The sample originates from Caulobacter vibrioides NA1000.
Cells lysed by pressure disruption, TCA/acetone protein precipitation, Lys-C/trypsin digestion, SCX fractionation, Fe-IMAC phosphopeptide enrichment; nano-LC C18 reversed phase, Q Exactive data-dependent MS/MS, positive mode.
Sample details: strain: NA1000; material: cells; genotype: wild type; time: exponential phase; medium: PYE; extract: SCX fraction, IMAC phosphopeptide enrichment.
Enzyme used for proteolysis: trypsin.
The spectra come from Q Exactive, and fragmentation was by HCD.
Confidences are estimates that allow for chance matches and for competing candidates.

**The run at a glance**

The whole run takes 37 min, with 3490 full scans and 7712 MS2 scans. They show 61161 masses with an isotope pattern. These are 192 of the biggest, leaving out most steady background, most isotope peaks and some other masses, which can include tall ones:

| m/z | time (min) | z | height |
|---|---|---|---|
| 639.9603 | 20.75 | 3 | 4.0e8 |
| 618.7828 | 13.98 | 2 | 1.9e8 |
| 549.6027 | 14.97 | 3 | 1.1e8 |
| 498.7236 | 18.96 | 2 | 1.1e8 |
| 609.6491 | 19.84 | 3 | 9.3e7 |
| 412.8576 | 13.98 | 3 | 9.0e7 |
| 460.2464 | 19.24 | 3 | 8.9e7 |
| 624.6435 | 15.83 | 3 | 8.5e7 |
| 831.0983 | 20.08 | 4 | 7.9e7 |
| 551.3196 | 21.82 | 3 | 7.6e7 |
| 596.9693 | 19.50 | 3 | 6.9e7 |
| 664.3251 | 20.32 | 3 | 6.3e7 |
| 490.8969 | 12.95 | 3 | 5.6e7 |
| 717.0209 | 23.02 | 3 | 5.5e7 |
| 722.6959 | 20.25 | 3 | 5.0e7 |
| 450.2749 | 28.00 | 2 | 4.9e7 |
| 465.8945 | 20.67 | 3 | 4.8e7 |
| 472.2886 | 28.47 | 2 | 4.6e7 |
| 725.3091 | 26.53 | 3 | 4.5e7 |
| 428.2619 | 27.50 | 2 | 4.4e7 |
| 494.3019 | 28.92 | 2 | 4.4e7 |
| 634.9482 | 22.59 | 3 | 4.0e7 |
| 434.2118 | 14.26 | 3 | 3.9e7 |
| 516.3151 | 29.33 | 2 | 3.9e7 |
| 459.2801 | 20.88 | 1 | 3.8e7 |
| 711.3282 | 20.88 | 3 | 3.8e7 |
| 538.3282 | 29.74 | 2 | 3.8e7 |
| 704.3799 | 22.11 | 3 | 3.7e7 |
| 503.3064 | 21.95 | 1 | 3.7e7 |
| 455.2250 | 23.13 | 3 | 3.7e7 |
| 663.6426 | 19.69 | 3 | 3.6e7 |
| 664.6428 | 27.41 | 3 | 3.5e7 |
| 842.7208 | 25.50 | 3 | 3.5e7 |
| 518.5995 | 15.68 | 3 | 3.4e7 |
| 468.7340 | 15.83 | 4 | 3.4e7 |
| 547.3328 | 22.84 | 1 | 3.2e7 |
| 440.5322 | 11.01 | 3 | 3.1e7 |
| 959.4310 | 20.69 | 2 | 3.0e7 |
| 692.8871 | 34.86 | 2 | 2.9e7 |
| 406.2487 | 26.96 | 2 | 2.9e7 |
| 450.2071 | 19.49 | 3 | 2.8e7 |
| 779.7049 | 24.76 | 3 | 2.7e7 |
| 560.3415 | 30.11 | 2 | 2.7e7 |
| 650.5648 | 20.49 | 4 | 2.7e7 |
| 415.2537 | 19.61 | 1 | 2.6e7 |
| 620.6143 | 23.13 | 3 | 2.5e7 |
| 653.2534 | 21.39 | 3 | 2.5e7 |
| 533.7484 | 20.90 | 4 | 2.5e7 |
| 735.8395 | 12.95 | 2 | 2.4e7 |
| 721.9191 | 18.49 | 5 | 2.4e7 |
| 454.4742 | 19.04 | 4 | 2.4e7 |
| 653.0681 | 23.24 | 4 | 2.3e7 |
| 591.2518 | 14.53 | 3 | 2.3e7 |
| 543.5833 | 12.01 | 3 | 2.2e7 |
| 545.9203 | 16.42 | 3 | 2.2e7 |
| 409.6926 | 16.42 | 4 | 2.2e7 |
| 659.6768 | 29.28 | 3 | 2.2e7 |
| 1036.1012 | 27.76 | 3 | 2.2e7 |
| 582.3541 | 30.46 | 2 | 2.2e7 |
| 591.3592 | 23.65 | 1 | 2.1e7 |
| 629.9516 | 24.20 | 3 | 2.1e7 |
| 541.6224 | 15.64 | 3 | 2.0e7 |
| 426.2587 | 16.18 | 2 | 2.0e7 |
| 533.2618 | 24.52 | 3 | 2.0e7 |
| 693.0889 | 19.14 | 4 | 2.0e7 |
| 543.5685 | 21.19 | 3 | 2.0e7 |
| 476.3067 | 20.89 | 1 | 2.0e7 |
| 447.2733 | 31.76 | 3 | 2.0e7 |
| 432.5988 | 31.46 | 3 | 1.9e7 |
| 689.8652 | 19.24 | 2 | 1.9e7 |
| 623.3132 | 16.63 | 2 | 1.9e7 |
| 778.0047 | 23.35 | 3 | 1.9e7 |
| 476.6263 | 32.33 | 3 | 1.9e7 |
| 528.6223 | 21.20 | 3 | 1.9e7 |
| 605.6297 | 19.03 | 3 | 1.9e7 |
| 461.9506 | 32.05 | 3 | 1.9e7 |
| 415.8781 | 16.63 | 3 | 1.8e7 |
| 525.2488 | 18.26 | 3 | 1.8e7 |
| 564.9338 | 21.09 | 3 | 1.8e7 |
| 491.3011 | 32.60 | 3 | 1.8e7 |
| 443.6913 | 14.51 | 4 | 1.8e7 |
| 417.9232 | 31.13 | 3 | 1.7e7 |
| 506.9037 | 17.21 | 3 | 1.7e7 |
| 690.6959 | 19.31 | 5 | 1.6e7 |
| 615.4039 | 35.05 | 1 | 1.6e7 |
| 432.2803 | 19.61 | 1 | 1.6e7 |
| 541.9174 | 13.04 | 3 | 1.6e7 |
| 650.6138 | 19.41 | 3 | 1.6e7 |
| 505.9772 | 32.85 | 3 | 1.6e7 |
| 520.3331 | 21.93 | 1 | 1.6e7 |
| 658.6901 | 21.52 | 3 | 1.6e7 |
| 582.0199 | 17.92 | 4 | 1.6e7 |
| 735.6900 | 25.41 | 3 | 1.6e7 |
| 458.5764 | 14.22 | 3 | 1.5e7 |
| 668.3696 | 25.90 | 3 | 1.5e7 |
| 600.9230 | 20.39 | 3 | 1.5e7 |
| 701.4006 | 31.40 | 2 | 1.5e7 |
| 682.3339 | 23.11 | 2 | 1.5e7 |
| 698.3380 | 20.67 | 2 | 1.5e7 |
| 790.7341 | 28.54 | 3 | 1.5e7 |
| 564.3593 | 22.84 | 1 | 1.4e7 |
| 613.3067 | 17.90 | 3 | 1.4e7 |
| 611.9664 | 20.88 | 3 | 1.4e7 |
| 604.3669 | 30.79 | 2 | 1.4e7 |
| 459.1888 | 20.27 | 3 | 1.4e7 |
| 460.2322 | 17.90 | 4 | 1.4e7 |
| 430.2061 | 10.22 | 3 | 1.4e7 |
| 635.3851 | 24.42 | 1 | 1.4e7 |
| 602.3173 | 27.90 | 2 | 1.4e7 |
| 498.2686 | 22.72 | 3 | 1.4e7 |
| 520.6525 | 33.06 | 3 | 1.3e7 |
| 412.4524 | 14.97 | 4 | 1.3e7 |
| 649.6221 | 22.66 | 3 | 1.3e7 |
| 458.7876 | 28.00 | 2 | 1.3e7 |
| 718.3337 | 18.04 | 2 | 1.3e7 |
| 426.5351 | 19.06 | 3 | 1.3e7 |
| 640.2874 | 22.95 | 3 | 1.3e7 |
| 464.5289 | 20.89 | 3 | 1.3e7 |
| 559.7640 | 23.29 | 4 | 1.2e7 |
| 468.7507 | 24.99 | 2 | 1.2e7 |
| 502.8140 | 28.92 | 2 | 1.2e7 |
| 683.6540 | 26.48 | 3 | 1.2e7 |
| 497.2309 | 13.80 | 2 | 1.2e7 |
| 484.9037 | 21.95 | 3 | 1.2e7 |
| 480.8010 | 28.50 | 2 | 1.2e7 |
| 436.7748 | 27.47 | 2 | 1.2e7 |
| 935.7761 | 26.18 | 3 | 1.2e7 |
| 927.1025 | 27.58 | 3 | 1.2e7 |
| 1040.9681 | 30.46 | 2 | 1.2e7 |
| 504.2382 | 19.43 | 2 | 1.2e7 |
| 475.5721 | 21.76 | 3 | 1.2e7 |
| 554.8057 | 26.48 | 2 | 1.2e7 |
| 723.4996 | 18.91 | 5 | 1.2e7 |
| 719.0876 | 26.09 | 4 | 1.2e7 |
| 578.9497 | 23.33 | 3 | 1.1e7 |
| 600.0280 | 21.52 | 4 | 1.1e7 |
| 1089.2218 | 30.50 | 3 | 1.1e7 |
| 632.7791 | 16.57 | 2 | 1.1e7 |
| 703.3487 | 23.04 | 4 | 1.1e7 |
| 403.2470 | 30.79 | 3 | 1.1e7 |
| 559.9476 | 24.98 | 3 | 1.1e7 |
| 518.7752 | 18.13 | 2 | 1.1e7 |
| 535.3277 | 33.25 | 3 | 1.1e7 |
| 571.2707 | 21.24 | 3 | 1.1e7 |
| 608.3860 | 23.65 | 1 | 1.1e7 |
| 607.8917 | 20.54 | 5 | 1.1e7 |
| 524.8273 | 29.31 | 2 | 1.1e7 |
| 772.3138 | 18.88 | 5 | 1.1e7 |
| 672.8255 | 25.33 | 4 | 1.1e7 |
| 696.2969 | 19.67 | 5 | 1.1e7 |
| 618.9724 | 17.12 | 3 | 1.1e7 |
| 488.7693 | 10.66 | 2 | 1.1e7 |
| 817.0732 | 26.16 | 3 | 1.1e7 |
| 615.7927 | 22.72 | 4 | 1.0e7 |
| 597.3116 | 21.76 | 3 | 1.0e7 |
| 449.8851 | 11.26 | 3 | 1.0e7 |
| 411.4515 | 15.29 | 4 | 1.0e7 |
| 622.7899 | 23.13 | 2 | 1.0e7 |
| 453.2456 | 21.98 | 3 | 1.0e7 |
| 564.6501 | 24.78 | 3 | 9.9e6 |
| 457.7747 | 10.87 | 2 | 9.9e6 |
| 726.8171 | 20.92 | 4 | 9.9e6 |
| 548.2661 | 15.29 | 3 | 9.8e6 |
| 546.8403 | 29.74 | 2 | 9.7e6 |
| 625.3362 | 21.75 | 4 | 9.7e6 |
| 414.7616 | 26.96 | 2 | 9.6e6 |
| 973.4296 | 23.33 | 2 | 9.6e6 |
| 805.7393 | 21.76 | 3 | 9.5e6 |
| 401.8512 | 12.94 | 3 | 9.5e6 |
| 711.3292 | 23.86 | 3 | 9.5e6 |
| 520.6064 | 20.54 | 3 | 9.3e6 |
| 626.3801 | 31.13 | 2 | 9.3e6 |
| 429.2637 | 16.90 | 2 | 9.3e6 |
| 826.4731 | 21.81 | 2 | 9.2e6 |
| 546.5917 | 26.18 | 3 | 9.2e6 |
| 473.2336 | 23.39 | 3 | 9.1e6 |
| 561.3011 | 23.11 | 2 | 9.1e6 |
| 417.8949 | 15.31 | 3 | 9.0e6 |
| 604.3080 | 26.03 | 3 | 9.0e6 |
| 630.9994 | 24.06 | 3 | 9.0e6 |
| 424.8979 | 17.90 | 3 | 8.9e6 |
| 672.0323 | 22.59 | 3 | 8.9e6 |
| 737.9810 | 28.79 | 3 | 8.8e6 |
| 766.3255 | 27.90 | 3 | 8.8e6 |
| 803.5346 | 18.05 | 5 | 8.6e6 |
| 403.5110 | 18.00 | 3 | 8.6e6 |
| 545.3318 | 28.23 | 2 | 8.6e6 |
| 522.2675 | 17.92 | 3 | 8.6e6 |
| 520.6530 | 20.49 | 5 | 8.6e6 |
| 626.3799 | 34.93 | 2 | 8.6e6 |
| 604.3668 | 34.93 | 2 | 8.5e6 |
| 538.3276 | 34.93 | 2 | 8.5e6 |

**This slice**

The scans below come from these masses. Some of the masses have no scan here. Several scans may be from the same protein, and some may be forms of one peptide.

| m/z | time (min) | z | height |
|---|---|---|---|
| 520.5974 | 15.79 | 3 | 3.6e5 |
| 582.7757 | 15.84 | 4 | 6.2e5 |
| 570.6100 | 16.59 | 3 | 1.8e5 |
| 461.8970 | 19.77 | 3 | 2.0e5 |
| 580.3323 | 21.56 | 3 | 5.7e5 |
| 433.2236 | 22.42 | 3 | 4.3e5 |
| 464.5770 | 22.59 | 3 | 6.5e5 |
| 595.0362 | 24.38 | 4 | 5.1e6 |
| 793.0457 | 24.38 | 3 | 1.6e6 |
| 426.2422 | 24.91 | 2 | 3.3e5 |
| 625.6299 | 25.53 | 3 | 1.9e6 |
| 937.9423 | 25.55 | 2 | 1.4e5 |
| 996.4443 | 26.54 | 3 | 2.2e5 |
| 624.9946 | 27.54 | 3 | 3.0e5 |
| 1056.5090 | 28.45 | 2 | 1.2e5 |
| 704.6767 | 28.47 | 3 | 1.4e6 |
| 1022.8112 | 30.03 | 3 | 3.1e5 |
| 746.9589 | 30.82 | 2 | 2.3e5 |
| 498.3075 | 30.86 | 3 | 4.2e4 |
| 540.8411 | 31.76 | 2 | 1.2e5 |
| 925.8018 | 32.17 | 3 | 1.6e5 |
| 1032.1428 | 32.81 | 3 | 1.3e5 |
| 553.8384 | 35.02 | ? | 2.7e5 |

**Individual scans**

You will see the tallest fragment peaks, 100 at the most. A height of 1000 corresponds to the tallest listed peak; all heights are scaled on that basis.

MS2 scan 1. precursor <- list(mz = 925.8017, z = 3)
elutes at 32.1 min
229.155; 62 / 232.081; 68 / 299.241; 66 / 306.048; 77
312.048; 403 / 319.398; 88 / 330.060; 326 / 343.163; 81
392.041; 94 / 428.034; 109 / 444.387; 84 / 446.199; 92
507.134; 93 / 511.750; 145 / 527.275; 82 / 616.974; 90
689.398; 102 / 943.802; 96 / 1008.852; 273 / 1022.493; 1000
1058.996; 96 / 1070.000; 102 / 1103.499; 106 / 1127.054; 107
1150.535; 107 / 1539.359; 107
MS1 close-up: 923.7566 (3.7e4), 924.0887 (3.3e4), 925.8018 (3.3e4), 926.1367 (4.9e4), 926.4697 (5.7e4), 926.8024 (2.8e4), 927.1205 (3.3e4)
Possible sequences:
1. AEAALAAAAEAAGETLTLQPGEGAFYGPK: low, 60%
Protein: Threonine--tRNA ligase (thrS, B8GZS7), if the peptide is right
Marked peaks:
* 343.163 = b4+
* 511.750 = y10++
* 527.275 = b6+
* 1022.493 = y10+
* 1150.535 = y11+

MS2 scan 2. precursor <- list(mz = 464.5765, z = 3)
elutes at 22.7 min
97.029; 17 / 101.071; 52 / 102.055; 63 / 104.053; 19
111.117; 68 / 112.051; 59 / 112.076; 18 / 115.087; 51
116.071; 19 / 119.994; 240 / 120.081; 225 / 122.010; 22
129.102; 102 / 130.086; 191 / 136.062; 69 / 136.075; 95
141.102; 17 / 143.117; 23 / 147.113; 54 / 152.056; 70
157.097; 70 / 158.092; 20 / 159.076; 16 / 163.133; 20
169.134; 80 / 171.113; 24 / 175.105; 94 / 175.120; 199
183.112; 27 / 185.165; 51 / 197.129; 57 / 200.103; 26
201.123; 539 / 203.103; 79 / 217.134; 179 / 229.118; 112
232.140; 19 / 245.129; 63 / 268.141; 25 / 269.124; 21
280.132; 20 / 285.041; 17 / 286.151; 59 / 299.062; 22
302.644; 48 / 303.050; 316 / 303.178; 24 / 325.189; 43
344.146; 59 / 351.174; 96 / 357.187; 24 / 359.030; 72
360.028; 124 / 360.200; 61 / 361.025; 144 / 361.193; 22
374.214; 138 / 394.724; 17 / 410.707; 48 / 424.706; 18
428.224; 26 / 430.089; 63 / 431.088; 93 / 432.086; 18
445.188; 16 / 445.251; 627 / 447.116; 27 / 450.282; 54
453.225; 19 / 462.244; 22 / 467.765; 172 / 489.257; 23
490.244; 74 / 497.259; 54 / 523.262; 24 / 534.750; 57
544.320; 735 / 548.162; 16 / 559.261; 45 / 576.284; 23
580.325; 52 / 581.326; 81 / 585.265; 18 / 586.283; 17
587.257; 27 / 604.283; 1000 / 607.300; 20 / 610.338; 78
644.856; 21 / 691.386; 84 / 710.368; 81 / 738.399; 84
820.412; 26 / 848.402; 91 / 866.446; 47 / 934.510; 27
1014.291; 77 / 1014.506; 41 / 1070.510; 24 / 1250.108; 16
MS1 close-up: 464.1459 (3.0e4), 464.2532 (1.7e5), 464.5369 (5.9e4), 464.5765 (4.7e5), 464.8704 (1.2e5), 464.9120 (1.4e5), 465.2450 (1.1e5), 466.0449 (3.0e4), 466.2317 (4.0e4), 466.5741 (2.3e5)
Possible sequences:
1. DRFANPFVAAQR: high, 99%
Protein: Propionyl-CoA carboxylase beta chain (CCNA_02054, A0A0H3CB02)
Marked peaks:
* 101.071 = immonium Q
* 120.081 = immonium F
* 143.117 = internal VA-CO
* 158.092 = y1-NH3+
* 171.113 = internal VA
* 175.120 = y1+
* 200.103 = internal AQ
* 217.134 = internal PF-CO
* 245.129 = internal PF
* 286.151 = y2-NH3+
* 302.644 = b5++
* 303.178 = y2+
* 351.174 = b6++
* 357.187 = y3-NH3+
* 374.214 = y3+
* 394.724 = y7++
* 424.706 = b7++
* 428.224 = y4-NH3+
* 445.251 = y4+
* 462.244 = a4+
* 489.257 = internal RFAN
* 490.244 = b4+
* 544.320 = y5+
* 587.257 = b5-NH3+
* 604.283 = b5+
* 691.386 = y6+
* 820.412 = a7+
* 848.402 = b7+

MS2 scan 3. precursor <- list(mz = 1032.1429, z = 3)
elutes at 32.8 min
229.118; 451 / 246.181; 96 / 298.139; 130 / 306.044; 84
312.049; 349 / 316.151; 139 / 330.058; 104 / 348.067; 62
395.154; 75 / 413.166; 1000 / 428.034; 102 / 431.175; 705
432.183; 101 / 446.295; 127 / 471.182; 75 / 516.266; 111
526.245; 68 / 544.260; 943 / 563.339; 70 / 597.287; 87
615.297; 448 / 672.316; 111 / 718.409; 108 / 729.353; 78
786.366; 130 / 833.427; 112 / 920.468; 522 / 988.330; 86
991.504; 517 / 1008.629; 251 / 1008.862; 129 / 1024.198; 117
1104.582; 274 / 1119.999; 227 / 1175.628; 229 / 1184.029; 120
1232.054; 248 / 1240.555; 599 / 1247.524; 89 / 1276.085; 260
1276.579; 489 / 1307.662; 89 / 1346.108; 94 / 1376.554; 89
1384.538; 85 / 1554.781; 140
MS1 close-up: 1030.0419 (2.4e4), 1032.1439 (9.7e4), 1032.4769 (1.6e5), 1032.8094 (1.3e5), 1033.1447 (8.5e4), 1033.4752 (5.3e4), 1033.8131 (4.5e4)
Possible sequences:
1. (fo)-SLSDLAGGGAGDNEMHTFMALASDNSATVVK: fairly high, 90%
Protein: Nucleoside phosphorylase (CCNA_02349, A0A0H3C8U9)
Marked peaks:
* 229.118 = b2+
* 246.181 = y2+
* 298.139 = b3-H2O+
* 316.151 = b3+
* 413.166 = b4-H2O+
* 431.175 = b4+
* 446.295 = y4+
* 516.266 = a5+
* 526.245 = b5-H2O+
* 544.260 = b5+
* 597.287 = b6-H2O+
* 615.297 = b6+
* 672.316 = b7+
* 718.409 = y7+
* 729.353 = b8+
* 786.366 = b9+
* 833.427 = y8+
* 920.468 = y9+
* 991.504 = y10+
* 1104.582 = y11+
* 1175.628 = y12+
* 1232.054 = y25-NH3++
* 1240.555 = y25++
* 1276.085 = y26++
* 1276.579 = y26++ isotope
* 1554.781 = y15+

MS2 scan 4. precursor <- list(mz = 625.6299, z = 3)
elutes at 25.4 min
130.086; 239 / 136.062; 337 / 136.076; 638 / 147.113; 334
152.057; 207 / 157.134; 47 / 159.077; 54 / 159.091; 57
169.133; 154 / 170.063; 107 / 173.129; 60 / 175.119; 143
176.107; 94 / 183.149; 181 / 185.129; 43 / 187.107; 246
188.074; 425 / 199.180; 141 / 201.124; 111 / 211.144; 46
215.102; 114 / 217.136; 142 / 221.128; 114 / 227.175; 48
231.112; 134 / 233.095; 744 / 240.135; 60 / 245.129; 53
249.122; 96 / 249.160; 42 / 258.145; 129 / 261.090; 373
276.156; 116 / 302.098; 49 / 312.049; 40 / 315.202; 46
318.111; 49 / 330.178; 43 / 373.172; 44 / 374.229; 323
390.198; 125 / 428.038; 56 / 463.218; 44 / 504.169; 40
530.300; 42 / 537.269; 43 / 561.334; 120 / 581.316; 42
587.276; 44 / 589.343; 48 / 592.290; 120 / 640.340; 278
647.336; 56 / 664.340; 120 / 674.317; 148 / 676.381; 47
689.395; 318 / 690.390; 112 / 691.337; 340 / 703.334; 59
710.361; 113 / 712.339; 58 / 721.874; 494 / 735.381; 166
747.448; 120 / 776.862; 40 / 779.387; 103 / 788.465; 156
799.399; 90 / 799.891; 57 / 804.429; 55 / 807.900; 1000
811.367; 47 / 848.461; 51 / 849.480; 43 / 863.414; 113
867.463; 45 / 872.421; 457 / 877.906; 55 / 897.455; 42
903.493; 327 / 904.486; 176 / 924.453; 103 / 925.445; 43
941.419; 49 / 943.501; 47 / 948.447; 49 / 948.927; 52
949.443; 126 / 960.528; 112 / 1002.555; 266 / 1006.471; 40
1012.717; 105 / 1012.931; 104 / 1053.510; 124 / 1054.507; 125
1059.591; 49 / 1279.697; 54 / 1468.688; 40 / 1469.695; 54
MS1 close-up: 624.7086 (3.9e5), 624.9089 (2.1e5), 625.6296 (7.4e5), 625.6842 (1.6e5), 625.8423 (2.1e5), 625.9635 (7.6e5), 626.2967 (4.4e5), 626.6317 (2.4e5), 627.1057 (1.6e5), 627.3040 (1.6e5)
Possible sequences:
1. MEGDYGYVRLPGFNEK: high, 99%
Protein: Carboxy-terminal processing protease (CCNA_03548, A0A0H3CF90)
Marked peaks:
* 130.086 = y1-NH3+
* 136.076 = immonium Y
* 147.113 = y1+
* 183.149 = internal LP-CO
* 211.144 = internal LP
* 233.095 = a2+
* 258.145 = y2-H2O+
* 261.090 = b2+
* 276.156 = y2+
* 302.098 = internal EGD
* 318.111 = b3+
* 373.172 = y3-NH3+
* 390.198 = y3+
* 530.300 = y9++
* 537.269 = y4+
* 640.340 = y11++
* 674.317 = y6-NH3+
* 691.337 = y6+
* 721.874 = y12++
* 779.387 = y13++
* 804.429 = y7+
* 807.900 = y14++
* 863.414 = y15-H2O++
* 872.421 = y15++
* 943.501 = y8-NH3+
* 960.528 = y8+
* 1059.591 = y9+

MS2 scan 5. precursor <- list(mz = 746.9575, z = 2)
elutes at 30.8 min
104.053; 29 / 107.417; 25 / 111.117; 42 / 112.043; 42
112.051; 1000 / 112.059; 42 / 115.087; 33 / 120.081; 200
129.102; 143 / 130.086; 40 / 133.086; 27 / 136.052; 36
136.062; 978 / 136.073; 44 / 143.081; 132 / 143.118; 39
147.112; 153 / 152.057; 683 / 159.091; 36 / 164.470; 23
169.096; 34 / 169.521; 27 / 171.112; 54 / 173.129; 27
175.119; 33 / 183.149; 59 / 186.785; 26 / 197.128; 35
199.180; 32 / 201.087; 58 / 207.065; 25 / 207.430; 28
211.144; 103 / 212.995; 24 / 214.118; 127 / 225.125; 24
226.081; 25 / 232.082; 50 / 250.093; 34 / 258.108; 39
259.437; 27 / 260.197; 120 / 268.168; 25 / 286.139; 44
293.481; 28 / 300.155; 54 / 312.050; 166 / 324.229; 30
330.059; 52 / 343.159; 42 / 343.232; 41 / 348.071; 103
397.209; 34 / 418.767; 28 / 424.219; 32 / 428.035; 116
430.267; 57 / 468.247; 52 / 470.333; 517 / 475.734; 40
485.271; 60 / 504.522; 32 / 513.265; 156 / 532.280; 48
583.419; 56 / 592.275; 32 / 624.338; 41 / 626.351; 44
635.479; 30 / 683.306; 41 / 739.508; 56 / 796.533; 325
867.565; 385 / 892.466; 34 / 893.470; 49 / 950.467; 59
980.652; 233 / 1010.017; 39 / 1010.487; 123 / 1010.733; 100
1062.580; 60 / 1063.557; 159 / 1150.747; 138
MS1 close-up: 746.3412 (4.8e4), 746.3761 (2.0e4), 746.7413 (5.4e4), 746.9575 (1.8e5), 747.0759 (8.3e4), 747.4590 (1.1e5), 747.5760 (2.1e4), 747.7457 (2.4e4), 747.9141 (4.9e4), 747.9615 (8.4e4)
Possible sequences:
1. AAAEGLLAGGVLPIIK: high, 99%
Protein: beta-N-acetylhexosaminidase (CCNA_02085, A0A0H3C9G9)
Marked peaks:
* 115.087 = a2+
* 129.102 = y1-H2O+
* 130.086 = y1-NH3+
* 143.081 = b2+
* 147.112 = y1+
* 214.118 = b3+
* 258.108 = internal AEG
* 260.197 = y2+
* 300.155 = internal EGL
* 324.229 = internal LPI
* 343.159 = b4+
* 470.333 = y4+
* 485.271 = a6+
* 513.265 = b6+
* 583.419 = y5+
* 626.351 = b7+
* 739.508 = y7+
* 796.533 = y8+
* 867.565 = y9+
* 980.652 = y10+
* 1150.747 = y12+

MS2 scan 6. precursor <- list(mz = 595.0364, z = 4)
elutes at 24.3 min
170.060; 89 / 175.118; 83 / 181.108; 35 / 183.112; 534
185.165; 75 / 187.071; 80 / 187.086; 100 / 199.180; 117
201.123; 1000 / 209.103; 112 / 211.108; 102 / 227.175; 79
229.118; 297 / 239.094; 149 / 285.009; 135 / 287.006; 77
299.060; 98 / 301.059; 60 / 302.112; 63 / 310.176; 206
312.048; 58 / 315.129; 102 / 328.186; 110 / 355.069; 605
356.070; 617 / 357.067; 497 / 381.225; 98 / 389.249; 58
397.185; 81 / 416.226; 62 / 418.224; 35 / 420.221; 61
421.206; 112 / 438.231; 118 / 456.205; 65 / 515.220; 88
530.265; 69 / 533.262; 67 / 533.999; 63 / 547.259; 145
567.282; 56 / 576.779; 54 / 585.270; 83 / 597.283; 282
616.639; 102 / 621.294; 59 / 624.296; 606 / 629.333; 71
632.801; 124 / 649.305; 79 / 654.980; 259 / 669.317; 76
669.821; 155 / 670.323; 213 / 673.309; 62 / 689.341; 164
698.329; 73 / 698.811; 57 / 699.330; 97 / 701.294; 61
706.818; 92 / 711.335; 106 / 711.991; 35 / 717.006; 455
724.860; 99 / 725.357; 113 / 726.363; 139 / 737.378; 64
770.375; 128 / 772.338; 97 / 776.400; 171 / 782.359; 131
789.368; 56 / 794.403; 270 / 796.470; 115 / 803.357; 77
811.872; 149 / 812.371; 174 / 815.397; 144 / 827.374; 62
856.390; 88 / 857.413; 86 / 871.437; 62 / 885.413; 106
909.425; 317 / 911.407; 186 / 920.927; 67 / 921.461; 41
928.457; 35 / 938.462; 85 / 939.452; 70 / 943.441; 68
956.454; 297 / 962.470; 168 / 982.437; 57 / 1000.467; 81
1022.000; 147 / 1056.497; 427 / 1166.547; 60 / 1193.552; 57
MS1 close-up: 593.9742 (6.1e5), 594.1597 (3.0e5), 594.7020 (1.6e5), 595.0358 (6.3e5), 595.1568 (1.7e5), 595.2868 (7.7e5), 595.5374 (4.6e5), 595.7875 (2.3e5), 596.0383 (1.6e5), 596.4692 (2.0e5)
Possible sequences:
1. EVWDRNEAIAHFDGIGEQYK: high, 99%
Protein: Threonine--tRNA ligase (thrS, B8GZS7)
Marked peaks:
* 181.108 = internal AH-CO
* 187.071 = internal GE
* 201.123 = a2+
* 209.103 = internal AH
* 211.108 = b2-H2O+
* 229.118 = b2+
* 302.112 = internal WD
* 310.176 = y2+
* 315.129 = internal NEA
* 397.185 = b3-H2O+
* 420.221 = y3-H2O+
* 421.206 = y3-NH3+
* 438.231 = y3+
* 456.205 = b7-H2O++
* 515.220 = internal DRNE
* 567.282 = y4+
* 597.283 = y10++
* 616.639 = y16+++
* 624.296 = y5+
* 632.801 = y11++
* 654.980 = y17+++
* 689.341 = y12++
* 717.006 = y18+++
* 724.860 = y13++
* 725.357 = y13++ isotope
* 737.378 = y6+
* 776.400 = y7-H2O+
* 782.359 = b6-H2O+
* 794.403 = y7+
* 811.872 = b14-H2O++
* 812.371 = b14-NH3++
* 909.425 = y8+
* 911.407 = b7-H2O+
* 982.437 = b8-H2O+
* 1056.497 = y9+
* 1166.547 = b10-H2O+
* 1193.552 = y10+

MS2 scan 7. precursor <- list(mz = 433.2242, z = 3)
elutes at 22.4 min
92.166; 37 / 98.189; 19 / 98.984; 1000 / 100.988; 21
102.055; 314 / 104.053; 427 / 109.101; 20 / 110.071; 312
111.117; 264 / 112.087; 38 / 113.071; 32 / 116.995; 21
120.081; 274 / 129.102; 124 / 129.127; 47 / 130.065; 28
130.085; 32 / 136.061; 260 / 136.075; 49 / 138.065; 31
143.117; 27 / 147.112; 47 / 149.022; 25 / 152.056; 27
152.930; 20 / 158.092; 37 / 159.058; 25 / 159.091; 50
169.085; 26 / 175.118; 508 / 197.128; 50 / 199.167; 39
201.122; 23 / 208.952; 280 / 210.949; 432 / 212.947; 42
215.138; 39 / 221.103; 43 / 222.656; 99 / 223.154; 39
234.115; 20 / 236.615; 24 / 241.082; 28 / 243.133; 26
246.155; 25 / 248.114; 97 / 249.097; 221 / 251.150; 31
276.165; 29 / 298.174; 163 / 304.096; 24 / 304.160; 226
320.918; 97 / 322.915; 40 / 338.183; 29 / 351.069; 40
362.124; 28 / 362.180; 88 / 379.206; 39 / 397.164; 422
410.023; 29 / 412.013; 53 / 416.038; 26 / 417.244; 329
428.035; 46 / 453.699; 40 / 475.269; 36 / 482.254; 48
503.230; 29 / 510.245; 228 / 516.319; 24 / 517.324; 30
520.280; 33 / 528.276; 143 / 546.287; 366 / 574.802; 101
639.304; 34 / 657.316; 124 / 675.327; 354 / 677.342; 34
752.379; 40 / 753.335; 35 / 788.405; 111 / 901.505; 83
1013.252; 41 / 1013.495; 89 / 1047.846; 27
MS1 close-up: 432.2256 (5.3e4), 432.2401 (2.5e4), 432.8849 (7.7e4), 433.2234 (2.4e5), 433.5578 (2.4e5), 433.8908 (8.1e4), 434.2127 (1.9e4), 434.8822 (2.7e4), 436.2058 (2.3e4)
Possible sequences:
1. MQHILEELER: high, 99%
Protein: Propionyl-CoA carboxylase beta chain (CCNA_02054, A0A0H3CB02)
Marked peaks:
* 102.055 = immonium E
* 104.053 = immonium M
* 110.071 = immonium H
* 112.087 = immonium R-NH3
* 158.092 = y1-NH3+
* 175.118 = y1+
* 215.138 = internal LE-CO
* 223.154 = internal HI-CO
* 243.133 = internal LE
* 251.150 = internal HI
* 304.160 = y2+
* 379.206 = internal QHI
* 397.164 = b3+
* 417.244 = y3+
* 482.254 = a4+
* 510.245 = b4+
* 528.276 = y4-H2O+
* 546.287 = y4+
* 574.802 = y9-H2O++
* 657.316 = y5-H2O+
* 675.327 = y5+
* 752.379 = b6+
* 788.405 = y6+

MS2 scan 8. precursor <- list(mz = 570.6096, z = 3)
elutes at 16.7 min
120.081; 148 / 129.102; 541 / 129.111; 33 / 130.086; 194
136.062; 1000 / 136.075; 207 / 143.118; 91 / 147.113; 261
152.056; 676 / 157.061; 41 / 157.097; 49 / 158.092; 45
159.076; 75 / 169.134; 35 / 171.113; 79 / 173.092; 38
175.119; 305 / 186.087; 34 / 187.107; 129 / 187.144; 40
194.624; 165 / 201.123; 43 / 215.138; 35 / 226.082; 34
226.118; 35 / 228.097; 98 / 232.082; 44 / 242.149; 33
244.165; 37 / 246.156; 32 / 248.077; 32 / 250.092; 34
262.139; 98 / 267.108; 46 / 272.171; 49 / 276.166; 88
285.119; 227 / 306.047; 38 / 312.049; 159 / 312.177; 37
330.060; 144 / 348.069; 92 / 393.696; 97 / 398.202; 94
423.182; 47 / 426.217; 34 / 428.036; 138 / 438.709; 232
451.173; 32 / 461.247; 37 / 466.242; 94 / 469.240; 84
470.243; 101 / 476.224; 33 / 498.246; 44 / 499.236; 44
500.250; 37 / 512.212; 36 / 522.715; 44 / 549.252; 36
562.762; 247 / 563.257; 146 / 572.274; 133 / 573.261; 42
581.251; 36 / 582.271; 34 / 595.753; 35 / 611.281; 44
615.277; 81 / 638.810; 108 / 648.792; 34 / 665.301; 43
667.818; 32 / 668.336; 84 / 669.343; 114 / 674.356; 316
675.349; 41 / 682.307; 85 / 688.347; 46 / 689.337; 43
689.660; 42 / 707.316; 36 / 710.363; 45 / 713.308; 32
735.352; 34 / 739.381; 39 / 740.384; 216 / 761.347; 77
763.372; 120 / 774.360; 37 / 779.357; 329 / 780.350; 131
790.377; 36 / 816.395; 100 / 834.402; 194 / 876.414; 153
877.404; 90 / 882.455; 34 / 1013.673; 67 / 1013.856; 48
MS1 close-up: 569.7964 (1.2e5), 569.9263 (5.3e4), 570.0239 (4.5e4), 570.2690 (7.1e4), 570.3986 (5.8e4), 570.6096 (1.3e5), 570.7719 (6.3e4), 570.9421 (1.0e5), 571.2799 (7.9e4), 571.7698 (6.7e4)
Possible sequences:
1. VGAHTPAEAPPTGFDDK: high, 99%
Protein: Carboxy-terminal processing protease (CCNA_03548, A0A0H3CF90)
Marked peaks:
* 120.081 = immonium F
* 129.102 = a2+
* 130.086 = y1-NH3+
* 147.113 = y1+
* 157.097 = b2+
* 262.139 = y2+
* 438.709 = y8++
* 466.242 = b5+
* 500.250 = internal PPTGF
* 581.251 = y5+
* 615.277 = internal PPTGFD
* 682.307 = y6+
* 761.347 = y7-H2O+
* 763.372 = b8+
* 779.357 = y7+
* 816.395 = b9-H2O+
* 834.402 = b9+
* 876.414 = y8+

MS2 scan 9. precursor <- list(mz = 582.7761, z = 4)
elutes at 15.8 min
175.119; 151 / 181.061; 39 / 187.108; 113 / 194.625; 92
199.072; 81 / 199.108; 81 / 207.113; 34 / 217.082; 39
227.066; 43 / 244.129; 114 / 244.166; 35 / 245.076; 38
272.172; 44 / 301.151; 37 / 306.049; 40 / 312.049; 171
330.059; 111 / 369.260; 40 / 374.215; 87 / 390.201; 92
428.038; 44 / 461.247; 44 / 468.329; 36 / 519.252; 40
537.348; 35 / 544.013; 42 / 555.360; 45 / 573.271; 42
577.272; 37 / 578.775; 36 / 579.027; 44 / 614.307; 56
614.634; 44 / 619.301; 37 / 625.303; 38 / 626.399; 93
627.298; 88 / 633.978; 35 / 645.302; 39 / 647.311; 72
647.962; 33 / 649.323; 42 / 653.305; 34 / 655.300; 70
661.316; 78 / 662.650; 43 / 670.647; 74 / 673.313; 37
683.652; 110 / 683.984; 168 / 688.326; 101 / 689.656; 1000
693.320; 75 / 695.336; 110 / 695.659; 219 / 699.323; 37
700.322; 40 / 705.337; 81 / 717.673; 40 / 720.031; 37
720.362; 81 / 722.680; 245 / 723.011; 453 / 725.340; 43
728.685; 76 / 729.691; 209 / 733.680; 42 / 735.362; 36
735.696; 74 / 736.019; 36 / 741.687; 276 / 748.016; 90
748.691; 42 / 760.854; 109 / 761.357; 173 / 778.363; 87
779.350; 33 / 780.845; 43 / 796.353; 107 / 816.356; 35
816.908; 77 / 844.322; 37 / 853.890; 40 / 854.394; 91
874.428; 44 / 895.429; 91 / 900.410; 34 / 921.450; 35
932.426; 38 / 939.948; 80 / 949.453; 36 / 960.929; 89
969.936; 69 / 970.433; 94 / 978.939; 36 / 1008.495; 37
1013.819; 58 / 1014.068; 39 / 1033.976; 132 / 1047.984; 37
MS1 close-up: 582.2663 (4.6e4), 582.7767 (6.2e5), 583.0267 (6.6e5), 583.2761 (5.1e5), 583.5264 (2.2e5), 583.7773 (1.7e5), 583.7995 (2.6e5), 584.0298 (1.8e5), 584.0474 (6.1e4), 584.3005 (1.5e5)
Possible sequences: no peptide assigned

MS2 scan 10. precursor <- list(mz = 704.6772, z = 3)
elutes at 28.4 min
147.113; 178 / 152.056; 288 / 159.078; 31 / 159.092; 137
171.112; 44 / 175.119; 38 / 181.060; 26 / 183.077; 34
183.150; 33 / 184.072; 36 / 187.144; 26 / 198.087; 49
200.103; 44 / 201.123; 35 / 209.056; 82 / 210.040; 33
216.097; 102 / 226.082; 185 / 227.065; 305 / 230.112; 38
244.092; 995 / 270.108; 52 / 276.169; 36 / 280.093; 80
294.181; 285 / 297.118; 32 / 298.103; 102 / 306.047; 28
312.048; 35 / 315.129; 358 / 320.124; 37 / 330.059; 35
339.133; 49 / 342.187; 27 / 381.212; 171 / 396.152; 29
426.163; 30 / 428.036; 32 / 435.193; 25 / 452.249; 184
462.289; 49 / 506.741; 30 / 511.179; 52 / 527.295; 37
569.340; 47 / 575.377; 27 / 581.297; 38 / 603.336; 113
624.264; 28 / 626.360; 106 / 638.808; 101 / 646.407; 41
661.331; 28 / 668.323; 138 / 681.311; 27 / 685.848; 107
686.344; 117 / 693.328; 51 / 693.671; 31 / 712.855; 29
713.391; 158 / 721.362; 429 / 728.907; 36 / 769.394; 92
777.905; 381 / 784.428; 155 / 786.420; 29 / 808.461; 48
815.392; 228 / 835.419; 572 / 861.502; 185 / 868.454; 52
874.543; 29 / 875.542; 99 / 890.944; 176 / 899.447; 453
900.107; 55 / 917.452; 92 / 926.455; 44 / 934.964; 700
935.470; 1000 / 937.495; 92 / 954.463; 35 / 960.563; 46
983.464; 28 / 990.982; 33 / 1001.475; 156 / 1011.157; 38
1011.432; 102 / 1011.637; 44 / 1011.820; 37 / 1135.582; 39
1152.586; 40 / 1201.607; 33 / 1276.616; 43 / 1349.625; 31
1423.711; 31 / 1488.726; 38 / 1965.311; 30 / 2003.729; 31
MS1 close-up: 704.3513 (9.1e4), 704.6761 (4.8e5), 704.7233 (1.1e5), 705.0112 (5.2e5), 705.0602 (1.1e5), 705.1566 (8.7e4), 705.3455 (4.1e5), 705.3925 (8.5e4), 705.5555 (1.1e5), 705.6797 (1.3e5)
Possible sequences:
1. DQAQDIANRVWFSEASFK: high, 99%
Protein: Carboxy-terminal processing protease (CCNA_03548, A0A0H3CF90)
Marked peaks:
* 147.113 = y1+
* 159.078 = internal AS
* 159.092 = immonium W
* 200.103 = internal QA
* 216.097 = a2+
* 226.082 = b2-H2O+
* 227.065 = b2-NH3+
* 244.092 = b2+
* 276.169 = y2-H2O+
* 294.181 = y2+
* 297.118 = b3-H2O+
* 298.103 = b3-NH3+
* 315.129 = b3+
* 342.187 = internal ANR
* 381.212 = y3+
* 426.163 = b4-NH3+
* 452.249 = y4+
* 506.741 = b9++
* 581.297 = y5+
* 668.323 = y6+
* 685.848 = y11++
* 686.344 = y11++ isotope
* 712.855 = y12-NH3++
* 721.362 = y12++
* 769.394 = y13-NH3++
* 777.905 = y13++
* 815.392 = y7+
* 835.419 = y14++
* 899.447 = y15++
* 926.455 = y16-NH3++
* 934.964 = y16++
* 935.470 = y16++ isotope
* 983.464 = b17++
* 1001.475 = y8+
* 1423.711 = y12-H2O+

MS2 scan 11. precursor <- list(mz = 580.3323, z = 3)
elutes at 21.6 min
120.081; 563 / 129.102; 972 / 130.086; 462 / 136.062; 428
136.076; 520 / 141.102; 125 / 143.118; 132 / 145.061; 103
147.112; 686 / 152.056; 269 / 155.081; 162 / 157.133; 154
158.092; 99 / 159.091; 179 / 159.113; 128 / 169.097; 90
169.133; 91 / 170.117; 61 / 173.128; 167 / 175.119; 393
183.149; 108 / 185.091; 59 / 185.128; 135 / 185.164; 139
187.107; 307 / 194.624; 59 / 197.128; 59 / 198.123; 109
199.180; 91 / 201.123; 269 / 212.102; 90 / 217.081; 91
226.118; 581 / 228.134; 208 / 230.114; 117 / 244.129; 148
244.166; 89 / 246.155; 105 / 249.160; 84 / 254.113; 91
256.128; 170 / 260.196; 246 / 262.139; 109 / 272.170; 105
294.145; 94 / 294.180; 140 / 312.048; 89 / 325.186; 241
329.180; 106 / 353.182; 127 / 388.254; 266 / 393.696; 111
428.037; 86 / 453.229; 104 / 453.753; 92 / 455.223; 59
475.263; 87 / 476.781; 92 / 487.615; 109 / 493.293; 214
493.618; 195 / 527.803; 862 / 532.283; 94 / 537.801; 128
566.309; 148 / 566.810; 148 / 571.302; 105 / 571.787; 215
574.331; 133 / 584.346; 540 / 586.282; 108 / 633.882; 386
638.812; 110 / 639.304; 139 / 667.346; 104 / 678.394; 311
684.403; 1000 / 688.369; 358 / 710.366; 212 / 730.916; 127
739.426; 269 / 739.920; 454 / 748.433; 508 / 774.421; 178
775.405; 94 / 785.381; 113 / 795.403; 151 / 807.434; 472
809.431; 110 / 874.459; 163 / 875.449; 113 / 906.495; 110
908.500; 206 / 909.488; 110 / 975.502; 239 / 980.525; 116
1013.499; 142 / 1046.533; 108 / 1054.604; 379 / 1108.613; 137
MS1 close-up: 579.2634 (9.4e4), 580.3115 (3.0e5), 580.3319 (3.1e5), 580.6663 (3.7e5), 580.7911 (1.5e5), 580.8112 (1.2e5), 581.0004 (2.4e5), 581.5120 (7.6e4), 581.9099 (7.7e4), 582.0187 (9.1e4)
Possible sequences:
1. GSVQTVIPLRGGADGALK: high, 99%
Protein: Carboxy-terminal processing protease (CCNA_03548, A0A0H3CF90)
Marked peaks:
* 129.102 = y1-H2O+
* 130.086 = y1-NH3+
* 145.061 = b2+
* 147.112 = y1+
* 226.118 = b3-H2O+
* 244.129 = b3+
* 260.196 = y2+
* 329.180 = internal VQT
* 388.254 = y4+
* 455.223 = b5-H2O+
* 527.803 = y11++
* 584.346 = y12++
* 633.882 = y13++
* 684.403 = y14++
* 688.369 = y8+
* 739.426 = y15-H2O++
* 739.920 = y15-NH3++
* 748.433 = y15++
* 1054.604 = y11+

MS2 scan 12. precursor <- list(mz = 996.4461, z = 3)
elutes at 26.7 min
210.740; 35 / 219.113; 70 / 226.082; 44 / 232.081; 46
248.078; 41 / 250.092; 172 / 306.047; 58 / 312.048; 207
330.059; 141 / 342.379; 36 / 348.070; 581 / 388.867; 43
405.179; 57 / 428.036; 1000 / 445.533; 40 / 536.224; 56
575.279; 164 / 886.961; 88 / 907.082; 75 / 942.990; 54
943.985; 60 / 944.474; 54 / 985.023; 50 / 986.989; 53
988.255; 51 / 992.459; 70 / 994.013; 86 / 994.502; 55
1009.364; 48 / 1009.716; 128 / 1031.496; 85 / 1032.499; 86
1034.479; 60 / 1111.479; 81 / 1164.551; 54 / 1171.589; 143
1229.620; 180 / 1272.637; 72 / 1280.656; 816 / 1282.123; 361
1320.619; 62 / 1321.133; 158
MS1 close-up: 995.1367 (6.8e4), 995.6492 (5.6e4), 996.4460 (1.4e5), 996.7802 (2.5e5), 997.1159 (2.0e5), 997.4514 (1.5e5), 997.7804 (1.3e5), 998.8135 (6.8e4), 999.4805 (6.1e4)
Possible sequences: unknown

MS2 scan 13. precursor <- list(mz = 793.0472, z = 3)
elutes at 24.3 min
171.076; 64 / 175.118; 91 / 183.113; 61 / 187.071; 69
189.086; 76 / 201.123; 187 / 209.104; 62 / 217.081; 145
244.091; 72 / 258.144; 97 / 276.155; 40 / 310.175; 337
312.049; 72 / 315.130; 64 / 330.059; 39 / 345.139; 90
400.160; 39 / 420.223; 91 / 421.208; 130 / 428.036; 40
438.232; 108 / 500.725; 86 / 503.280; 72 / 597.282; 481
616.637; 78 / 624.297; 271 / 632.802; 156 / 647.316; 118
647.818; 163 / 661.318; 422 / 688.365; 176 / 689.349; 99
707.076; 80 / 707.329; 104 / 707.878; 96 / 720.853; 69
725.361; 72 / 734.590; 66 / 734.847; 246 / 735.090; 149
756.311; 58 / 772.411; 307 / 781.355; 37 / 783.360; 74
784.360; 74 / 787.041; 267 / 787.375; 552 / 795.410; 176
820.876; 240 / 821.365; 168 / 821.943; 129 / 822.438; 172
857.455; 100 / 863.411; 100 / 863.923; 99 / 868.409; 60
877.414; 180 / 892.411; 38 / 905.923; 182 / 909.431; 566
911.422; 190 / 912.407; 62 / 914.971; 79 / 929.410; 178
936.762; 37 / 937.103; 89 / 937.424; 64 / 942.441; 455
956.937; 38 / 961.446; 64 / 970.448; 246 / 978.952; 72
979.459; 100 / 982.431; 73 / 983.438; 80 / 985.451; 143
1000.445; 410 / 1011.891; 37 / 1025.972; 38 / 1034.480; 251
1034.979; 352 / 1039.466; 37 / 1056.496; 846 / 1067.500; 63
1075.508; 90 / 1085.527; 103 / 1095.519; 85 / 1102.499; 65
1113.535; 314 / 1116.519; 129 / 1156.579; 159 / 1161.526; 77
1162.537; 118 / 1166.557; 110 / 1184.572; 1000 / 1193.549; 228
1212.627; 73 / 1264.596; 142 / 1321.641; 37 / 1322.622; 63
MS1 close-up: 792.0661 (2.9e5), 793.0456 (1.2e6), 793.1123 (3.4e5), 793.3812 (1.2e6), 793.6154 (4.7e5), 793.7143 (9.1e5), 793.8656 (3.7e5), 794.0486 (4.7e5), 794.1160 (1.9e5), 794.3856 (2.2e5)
The same neutral mass as scan 6, at another charge and at about the same time. Shared peaks include scan 6's y3+, y5+, y8+, y9+, y10+, y10++, y11++ and y12++.
Possible sequences:
1. EVWDRNEAIAHFDGIGEQYK: high, 99%
Protein: Threonine--tRNA ligase (thrS, B8GZS7)
Marked peaks:
* 187.071 = internal GE
* 201.123 = a2+
* 209.104 = internal AH
* 244.091 = internal NE
* 310.175 = y2+
* 315.130 = internal NEA
* 400.160 = internal HFD
* 420.223 = y3-H2O+
* 421.208 = y3-NH3+
* 438.232 = y3+
* 500.725 = b8++
* 597.282 = y10++
* 624.297 = y5+
* 632.802 = y11++
* 661.318 = b11++
* 689.349 = y12++
* 734.847 = b12++
* 783.360 = b13-H2O++
* 787.041 = parent-H2O+++
* 787.375 = parent-NH3+++
* 820.876 = b14++
* 868.409 = b15-H2O++
* 877.414 = b15++
* 892.411 = y8-NH3+
* 905.923 = b16++
* 909.431 = y8+
* 929.410 = b7+
* 961.446 = b17-H2O++
* 970.448 = b17++
* 982.431 = b8-H2O+
* 983.438 = b8-H2O+ isotope
* 1000.445 = b8+
* 1025.972 = b18-NH3++
* 1034.480 = b18++
* 1034.979 = b18++ isotope
* 1039.466 = y9-NH3+
* 1056.496 = y9+
* 1095.519 = b9-H2O+
* 1113.535 = b9+
* 1156.579 = a10+
* 1166.557 = b10-H2O+
* 1184.572 = b10+
* 1193.549 = y10+
* 1264.596 = y11+
* 1321.641 = b11+

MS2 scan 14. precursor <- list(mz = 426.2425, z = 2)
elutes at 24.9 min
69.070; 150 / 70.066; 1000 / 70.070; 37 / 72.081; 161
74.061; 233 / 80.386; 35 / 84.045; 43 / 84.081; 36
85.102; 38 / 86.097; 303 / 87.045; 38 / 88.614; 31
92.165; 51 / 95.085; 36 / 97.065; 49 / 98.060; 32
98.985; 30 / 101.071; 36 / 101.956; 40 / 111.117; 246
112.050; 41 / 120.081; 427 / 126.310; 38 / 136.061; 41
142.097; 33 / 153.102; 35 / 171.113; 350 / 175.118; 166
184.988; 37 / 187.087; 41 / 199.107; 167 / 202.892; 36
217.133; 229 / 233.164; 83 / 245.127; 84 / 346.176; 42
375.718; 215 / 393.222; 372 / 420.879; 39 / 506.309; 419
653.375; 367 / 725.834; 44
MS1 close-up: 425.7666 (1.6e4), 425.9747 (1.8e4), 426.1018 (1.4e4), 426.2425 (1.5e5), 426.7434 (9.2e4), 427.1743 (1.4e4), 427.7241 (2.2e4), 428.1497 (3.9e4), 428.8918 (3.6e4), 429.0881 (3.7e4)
Possible sequences:
1. TPFIAFR: high, 98%
Protein: Nucleoside phosphorylase (CCNA_02349, A0A0H3C8U9)
Marked peaks:
* 70.066 = immonium P
* 74.061 = a1+
* 86.097 = immonium L/I
* 120.081 = immonium F
* 171.113 = a2+
* 175.118 = y1+
* 199.107 = b2+
* 217.133 = internal PF-CO
* 245.127 = internal PF
* 346.176 = b3+
* 375.718 = y6++
* 393.222 = y3+
* 506.309 = y4+
* 653.375 = y5+

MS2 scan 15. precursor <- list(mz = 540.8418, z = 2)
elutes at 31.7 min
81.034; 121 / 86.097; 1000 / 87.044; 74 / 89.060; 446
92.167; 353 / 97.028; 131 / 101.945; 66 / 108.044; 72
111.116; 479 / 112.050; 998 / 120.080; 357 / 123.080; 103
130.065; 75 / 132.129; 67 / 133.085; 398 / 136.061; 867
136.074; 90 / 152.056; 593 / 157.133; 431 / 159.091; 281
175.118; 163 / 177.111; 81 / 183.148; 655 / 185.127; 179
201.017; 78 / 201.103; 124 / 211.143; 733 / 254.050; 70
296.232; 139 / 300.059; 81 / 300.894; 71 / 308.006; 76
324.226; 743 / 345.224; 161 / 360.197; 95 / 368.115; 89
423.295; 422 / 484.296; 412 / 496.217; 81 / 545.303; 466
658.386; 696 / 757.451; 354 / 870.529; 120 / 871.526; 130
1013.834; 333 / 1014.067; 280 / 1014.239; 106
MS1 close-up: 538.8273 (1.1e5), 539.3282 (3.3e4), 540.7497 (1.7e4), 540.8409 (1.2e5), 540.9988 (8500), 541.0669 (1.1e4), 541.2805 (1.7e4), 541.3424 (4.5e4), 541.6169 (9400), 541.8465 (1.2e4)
Possible sequences:
1. ALLRQPARR: very low, 30%
Protein: TonB-dependent receptor plug domain-containing protein (B7Z12_07945, A0A258D8L4), if the peptide is right
Marked peaks:
* 86.097 = immonium L/I
* 157.133 = a2+
* 175.118 = y1+
* 185.127 = b2+

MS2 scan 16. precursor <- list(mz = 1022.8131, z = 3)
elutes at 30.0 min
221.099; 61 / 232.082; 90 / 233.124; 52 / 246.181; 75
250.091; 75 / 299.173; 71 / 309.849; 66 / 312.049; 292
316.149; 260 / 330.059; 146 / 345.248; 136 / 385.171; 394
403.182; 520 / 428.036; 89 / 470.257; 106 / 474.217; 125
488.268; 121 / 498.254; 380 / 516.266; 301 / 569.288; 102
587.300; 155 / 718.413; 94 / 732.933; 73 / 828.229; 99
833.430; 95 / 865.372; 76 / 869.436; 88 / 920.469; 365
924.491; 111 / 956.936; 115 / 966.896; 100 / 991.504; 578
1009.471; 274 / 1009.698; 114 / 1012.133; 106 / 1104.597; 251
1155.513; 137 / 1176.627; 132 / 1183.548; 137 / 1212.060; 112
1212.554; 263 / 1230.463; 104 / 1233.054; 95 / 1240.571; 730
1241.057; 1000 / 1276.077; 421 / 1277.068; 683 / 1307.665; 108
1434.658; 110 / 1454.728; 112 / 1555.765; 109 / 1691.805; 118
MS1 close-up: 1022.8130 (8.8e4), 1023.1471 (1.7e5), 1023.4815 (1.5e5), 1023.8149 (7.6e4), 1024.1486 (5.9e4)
Compared with scan 3, the neutral mass is about 27.99 Da lighter. Shared peaks include scan 3's y2+, y7+, y8+, y9+, y10+, y11+, y25++ and y26++. Moved by the same mass: that scan's b4+ to 403.182, b5+ to 516.266, b6+ to 587.300.
Possible sequences:
1. SLSDLAGGGAGDNEMHTFMALASDNSATVVK: fairly high, 90%
Protein: Nucleoside phosphorylase (CCNA_02349, A0A0H3C8U9)
Marked peaks:
* 246.181 = y2+
* 299.173 = internal LAGG
* 316.149 = internal LSD
* 345.248 = y3+
* 385.171 = b4-H2O+
* 403.182 = b4+
* 488.268 = a5+
* 498.254 = b5-H2O+
* 516.266 = b5+
* 569.288 = b6-H2O+
* 587.300 = b6+
* 718.413 = y7+
* 833.430 = y8+
* 920.469 = y9+
* 991.504 = y10+
* 1104.597 = y11+
* 1183.548 = y23++
* 1212.060 = y24++
* 1212.554 = y24++ isotope
* 1240.571 = y25++
* 1276.077 = y26++

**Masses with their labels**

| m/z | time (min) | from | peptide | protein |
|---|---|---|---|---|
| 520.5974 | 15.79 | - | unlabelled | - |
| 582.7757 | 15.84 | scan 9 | unlabelled | - |
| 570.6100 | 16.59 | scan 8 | VGAHTPAEAPPTGFDDK | Carboxy-terminal processing protease (A0A0H3CF90) |
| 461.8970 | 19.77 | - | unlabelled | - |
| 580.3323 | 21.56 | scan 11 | GSVQTVIPLRGGADGALK | Carboxy-terminal processing protease (A0A0H3CF90) |
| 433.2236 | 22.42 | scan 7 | MQHILEELER | Propionyl-CoA carboxylase beta chain (A0A0H3CB02) |
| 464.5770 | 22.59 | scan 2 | DRFANPFVAAQR | Propionyl-CoA carboxylase beta chain (A0A0H3CB02) |
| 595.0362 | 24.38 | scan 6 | EVWDRNEAIAHFDGIGEQYK | thrS |
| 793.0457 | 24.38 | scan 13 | EVWDRNEAIAHFDGIGEQYK | thrS |
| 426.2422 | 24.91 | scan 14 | TPFIAFR | Nucleoside phosphorylase (A0A0H3C8U9) |
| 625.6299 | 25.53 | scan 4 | MEGDYGYVRLPGFNEK | Carboxy-terminal processing protease (A0A0H3CF90) |
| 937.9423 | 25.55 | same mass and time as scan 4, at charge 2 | MEGDYGYVRLPGFNEK | Carboxy-terminal processing protease (A0A0H3CF90) |
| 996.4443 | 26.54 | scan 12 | unlabelled | - |
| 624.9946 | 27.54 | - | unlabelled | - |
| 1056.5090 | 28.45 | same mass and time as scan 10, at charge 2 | DQAQDIANRVWFSEASFK | Carboxy-terminal processing protease (A0A0H3CF90) |
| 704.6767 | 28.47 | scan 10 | DQAQDIANRVWFSEASFK | Carboxy-terminal processing protease (A0A0H3CF90) |
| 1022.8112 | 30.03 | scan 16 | SLSDLAGGGAGDNEMHTFMALASDNSATVVK | Nucleoside phosphorylase (A0A0H3C8U9) |
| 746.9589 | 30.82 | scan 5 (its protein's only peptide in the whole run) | AAAEGLLAGGVLPIIK | beta-N-acetylhexosaminidase (A0A0H3C9G9) (rests on one peptide) |
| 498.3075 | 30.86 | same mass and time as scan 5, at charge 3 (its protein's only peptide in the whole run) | AAAEGLLAGGVLPIIK | beta-N-acetylhexosaminidase (A0A0H3C9G9) (rests on one peptide) |
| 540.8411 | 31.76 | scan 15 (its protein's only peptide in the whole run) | ALLRQPARR (only a guess) | TonB-dependent receptor plug domain-containing protein (A0A258D8L4), if the peptide is right (rests on one peptide) |
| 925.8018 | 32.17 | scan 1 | AEAALAAAAEAAGETLTLQPGEGAFYGPK (uncertain) | thrS, if the peptide is right |
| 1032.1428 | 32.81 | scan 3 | (fo)-SLSDLAGGGAGDNEMHTFMALASDNSATVVK | Nucleoside phosphorylase (A0A0H3C8U9) |
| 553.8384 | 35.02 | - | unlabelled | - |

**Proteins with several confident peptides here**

- Scans 2 and 7: 2 peptides of Propionyl-CoA carboxylase beta chain (CCNA_02054, A0A0H3CB02). These scans cover residues 1-10 and 459-470 of its 510 residues.
- Scans 3, 14 and 16: 2 peptides of Nucleoside phosphorylase (CCNA_02349, A0A0H3C8U9). These scans cover residues 255-292 of its 299 residues.
- Scans 4, 8, 10 and 11: 4 peptides of Carboxy-terminal processing protease (CCNA_03548, A0A0H3CF90). These scans cover residues 192-207, 320-337, 367-384 and 396-412 of its 464 residues.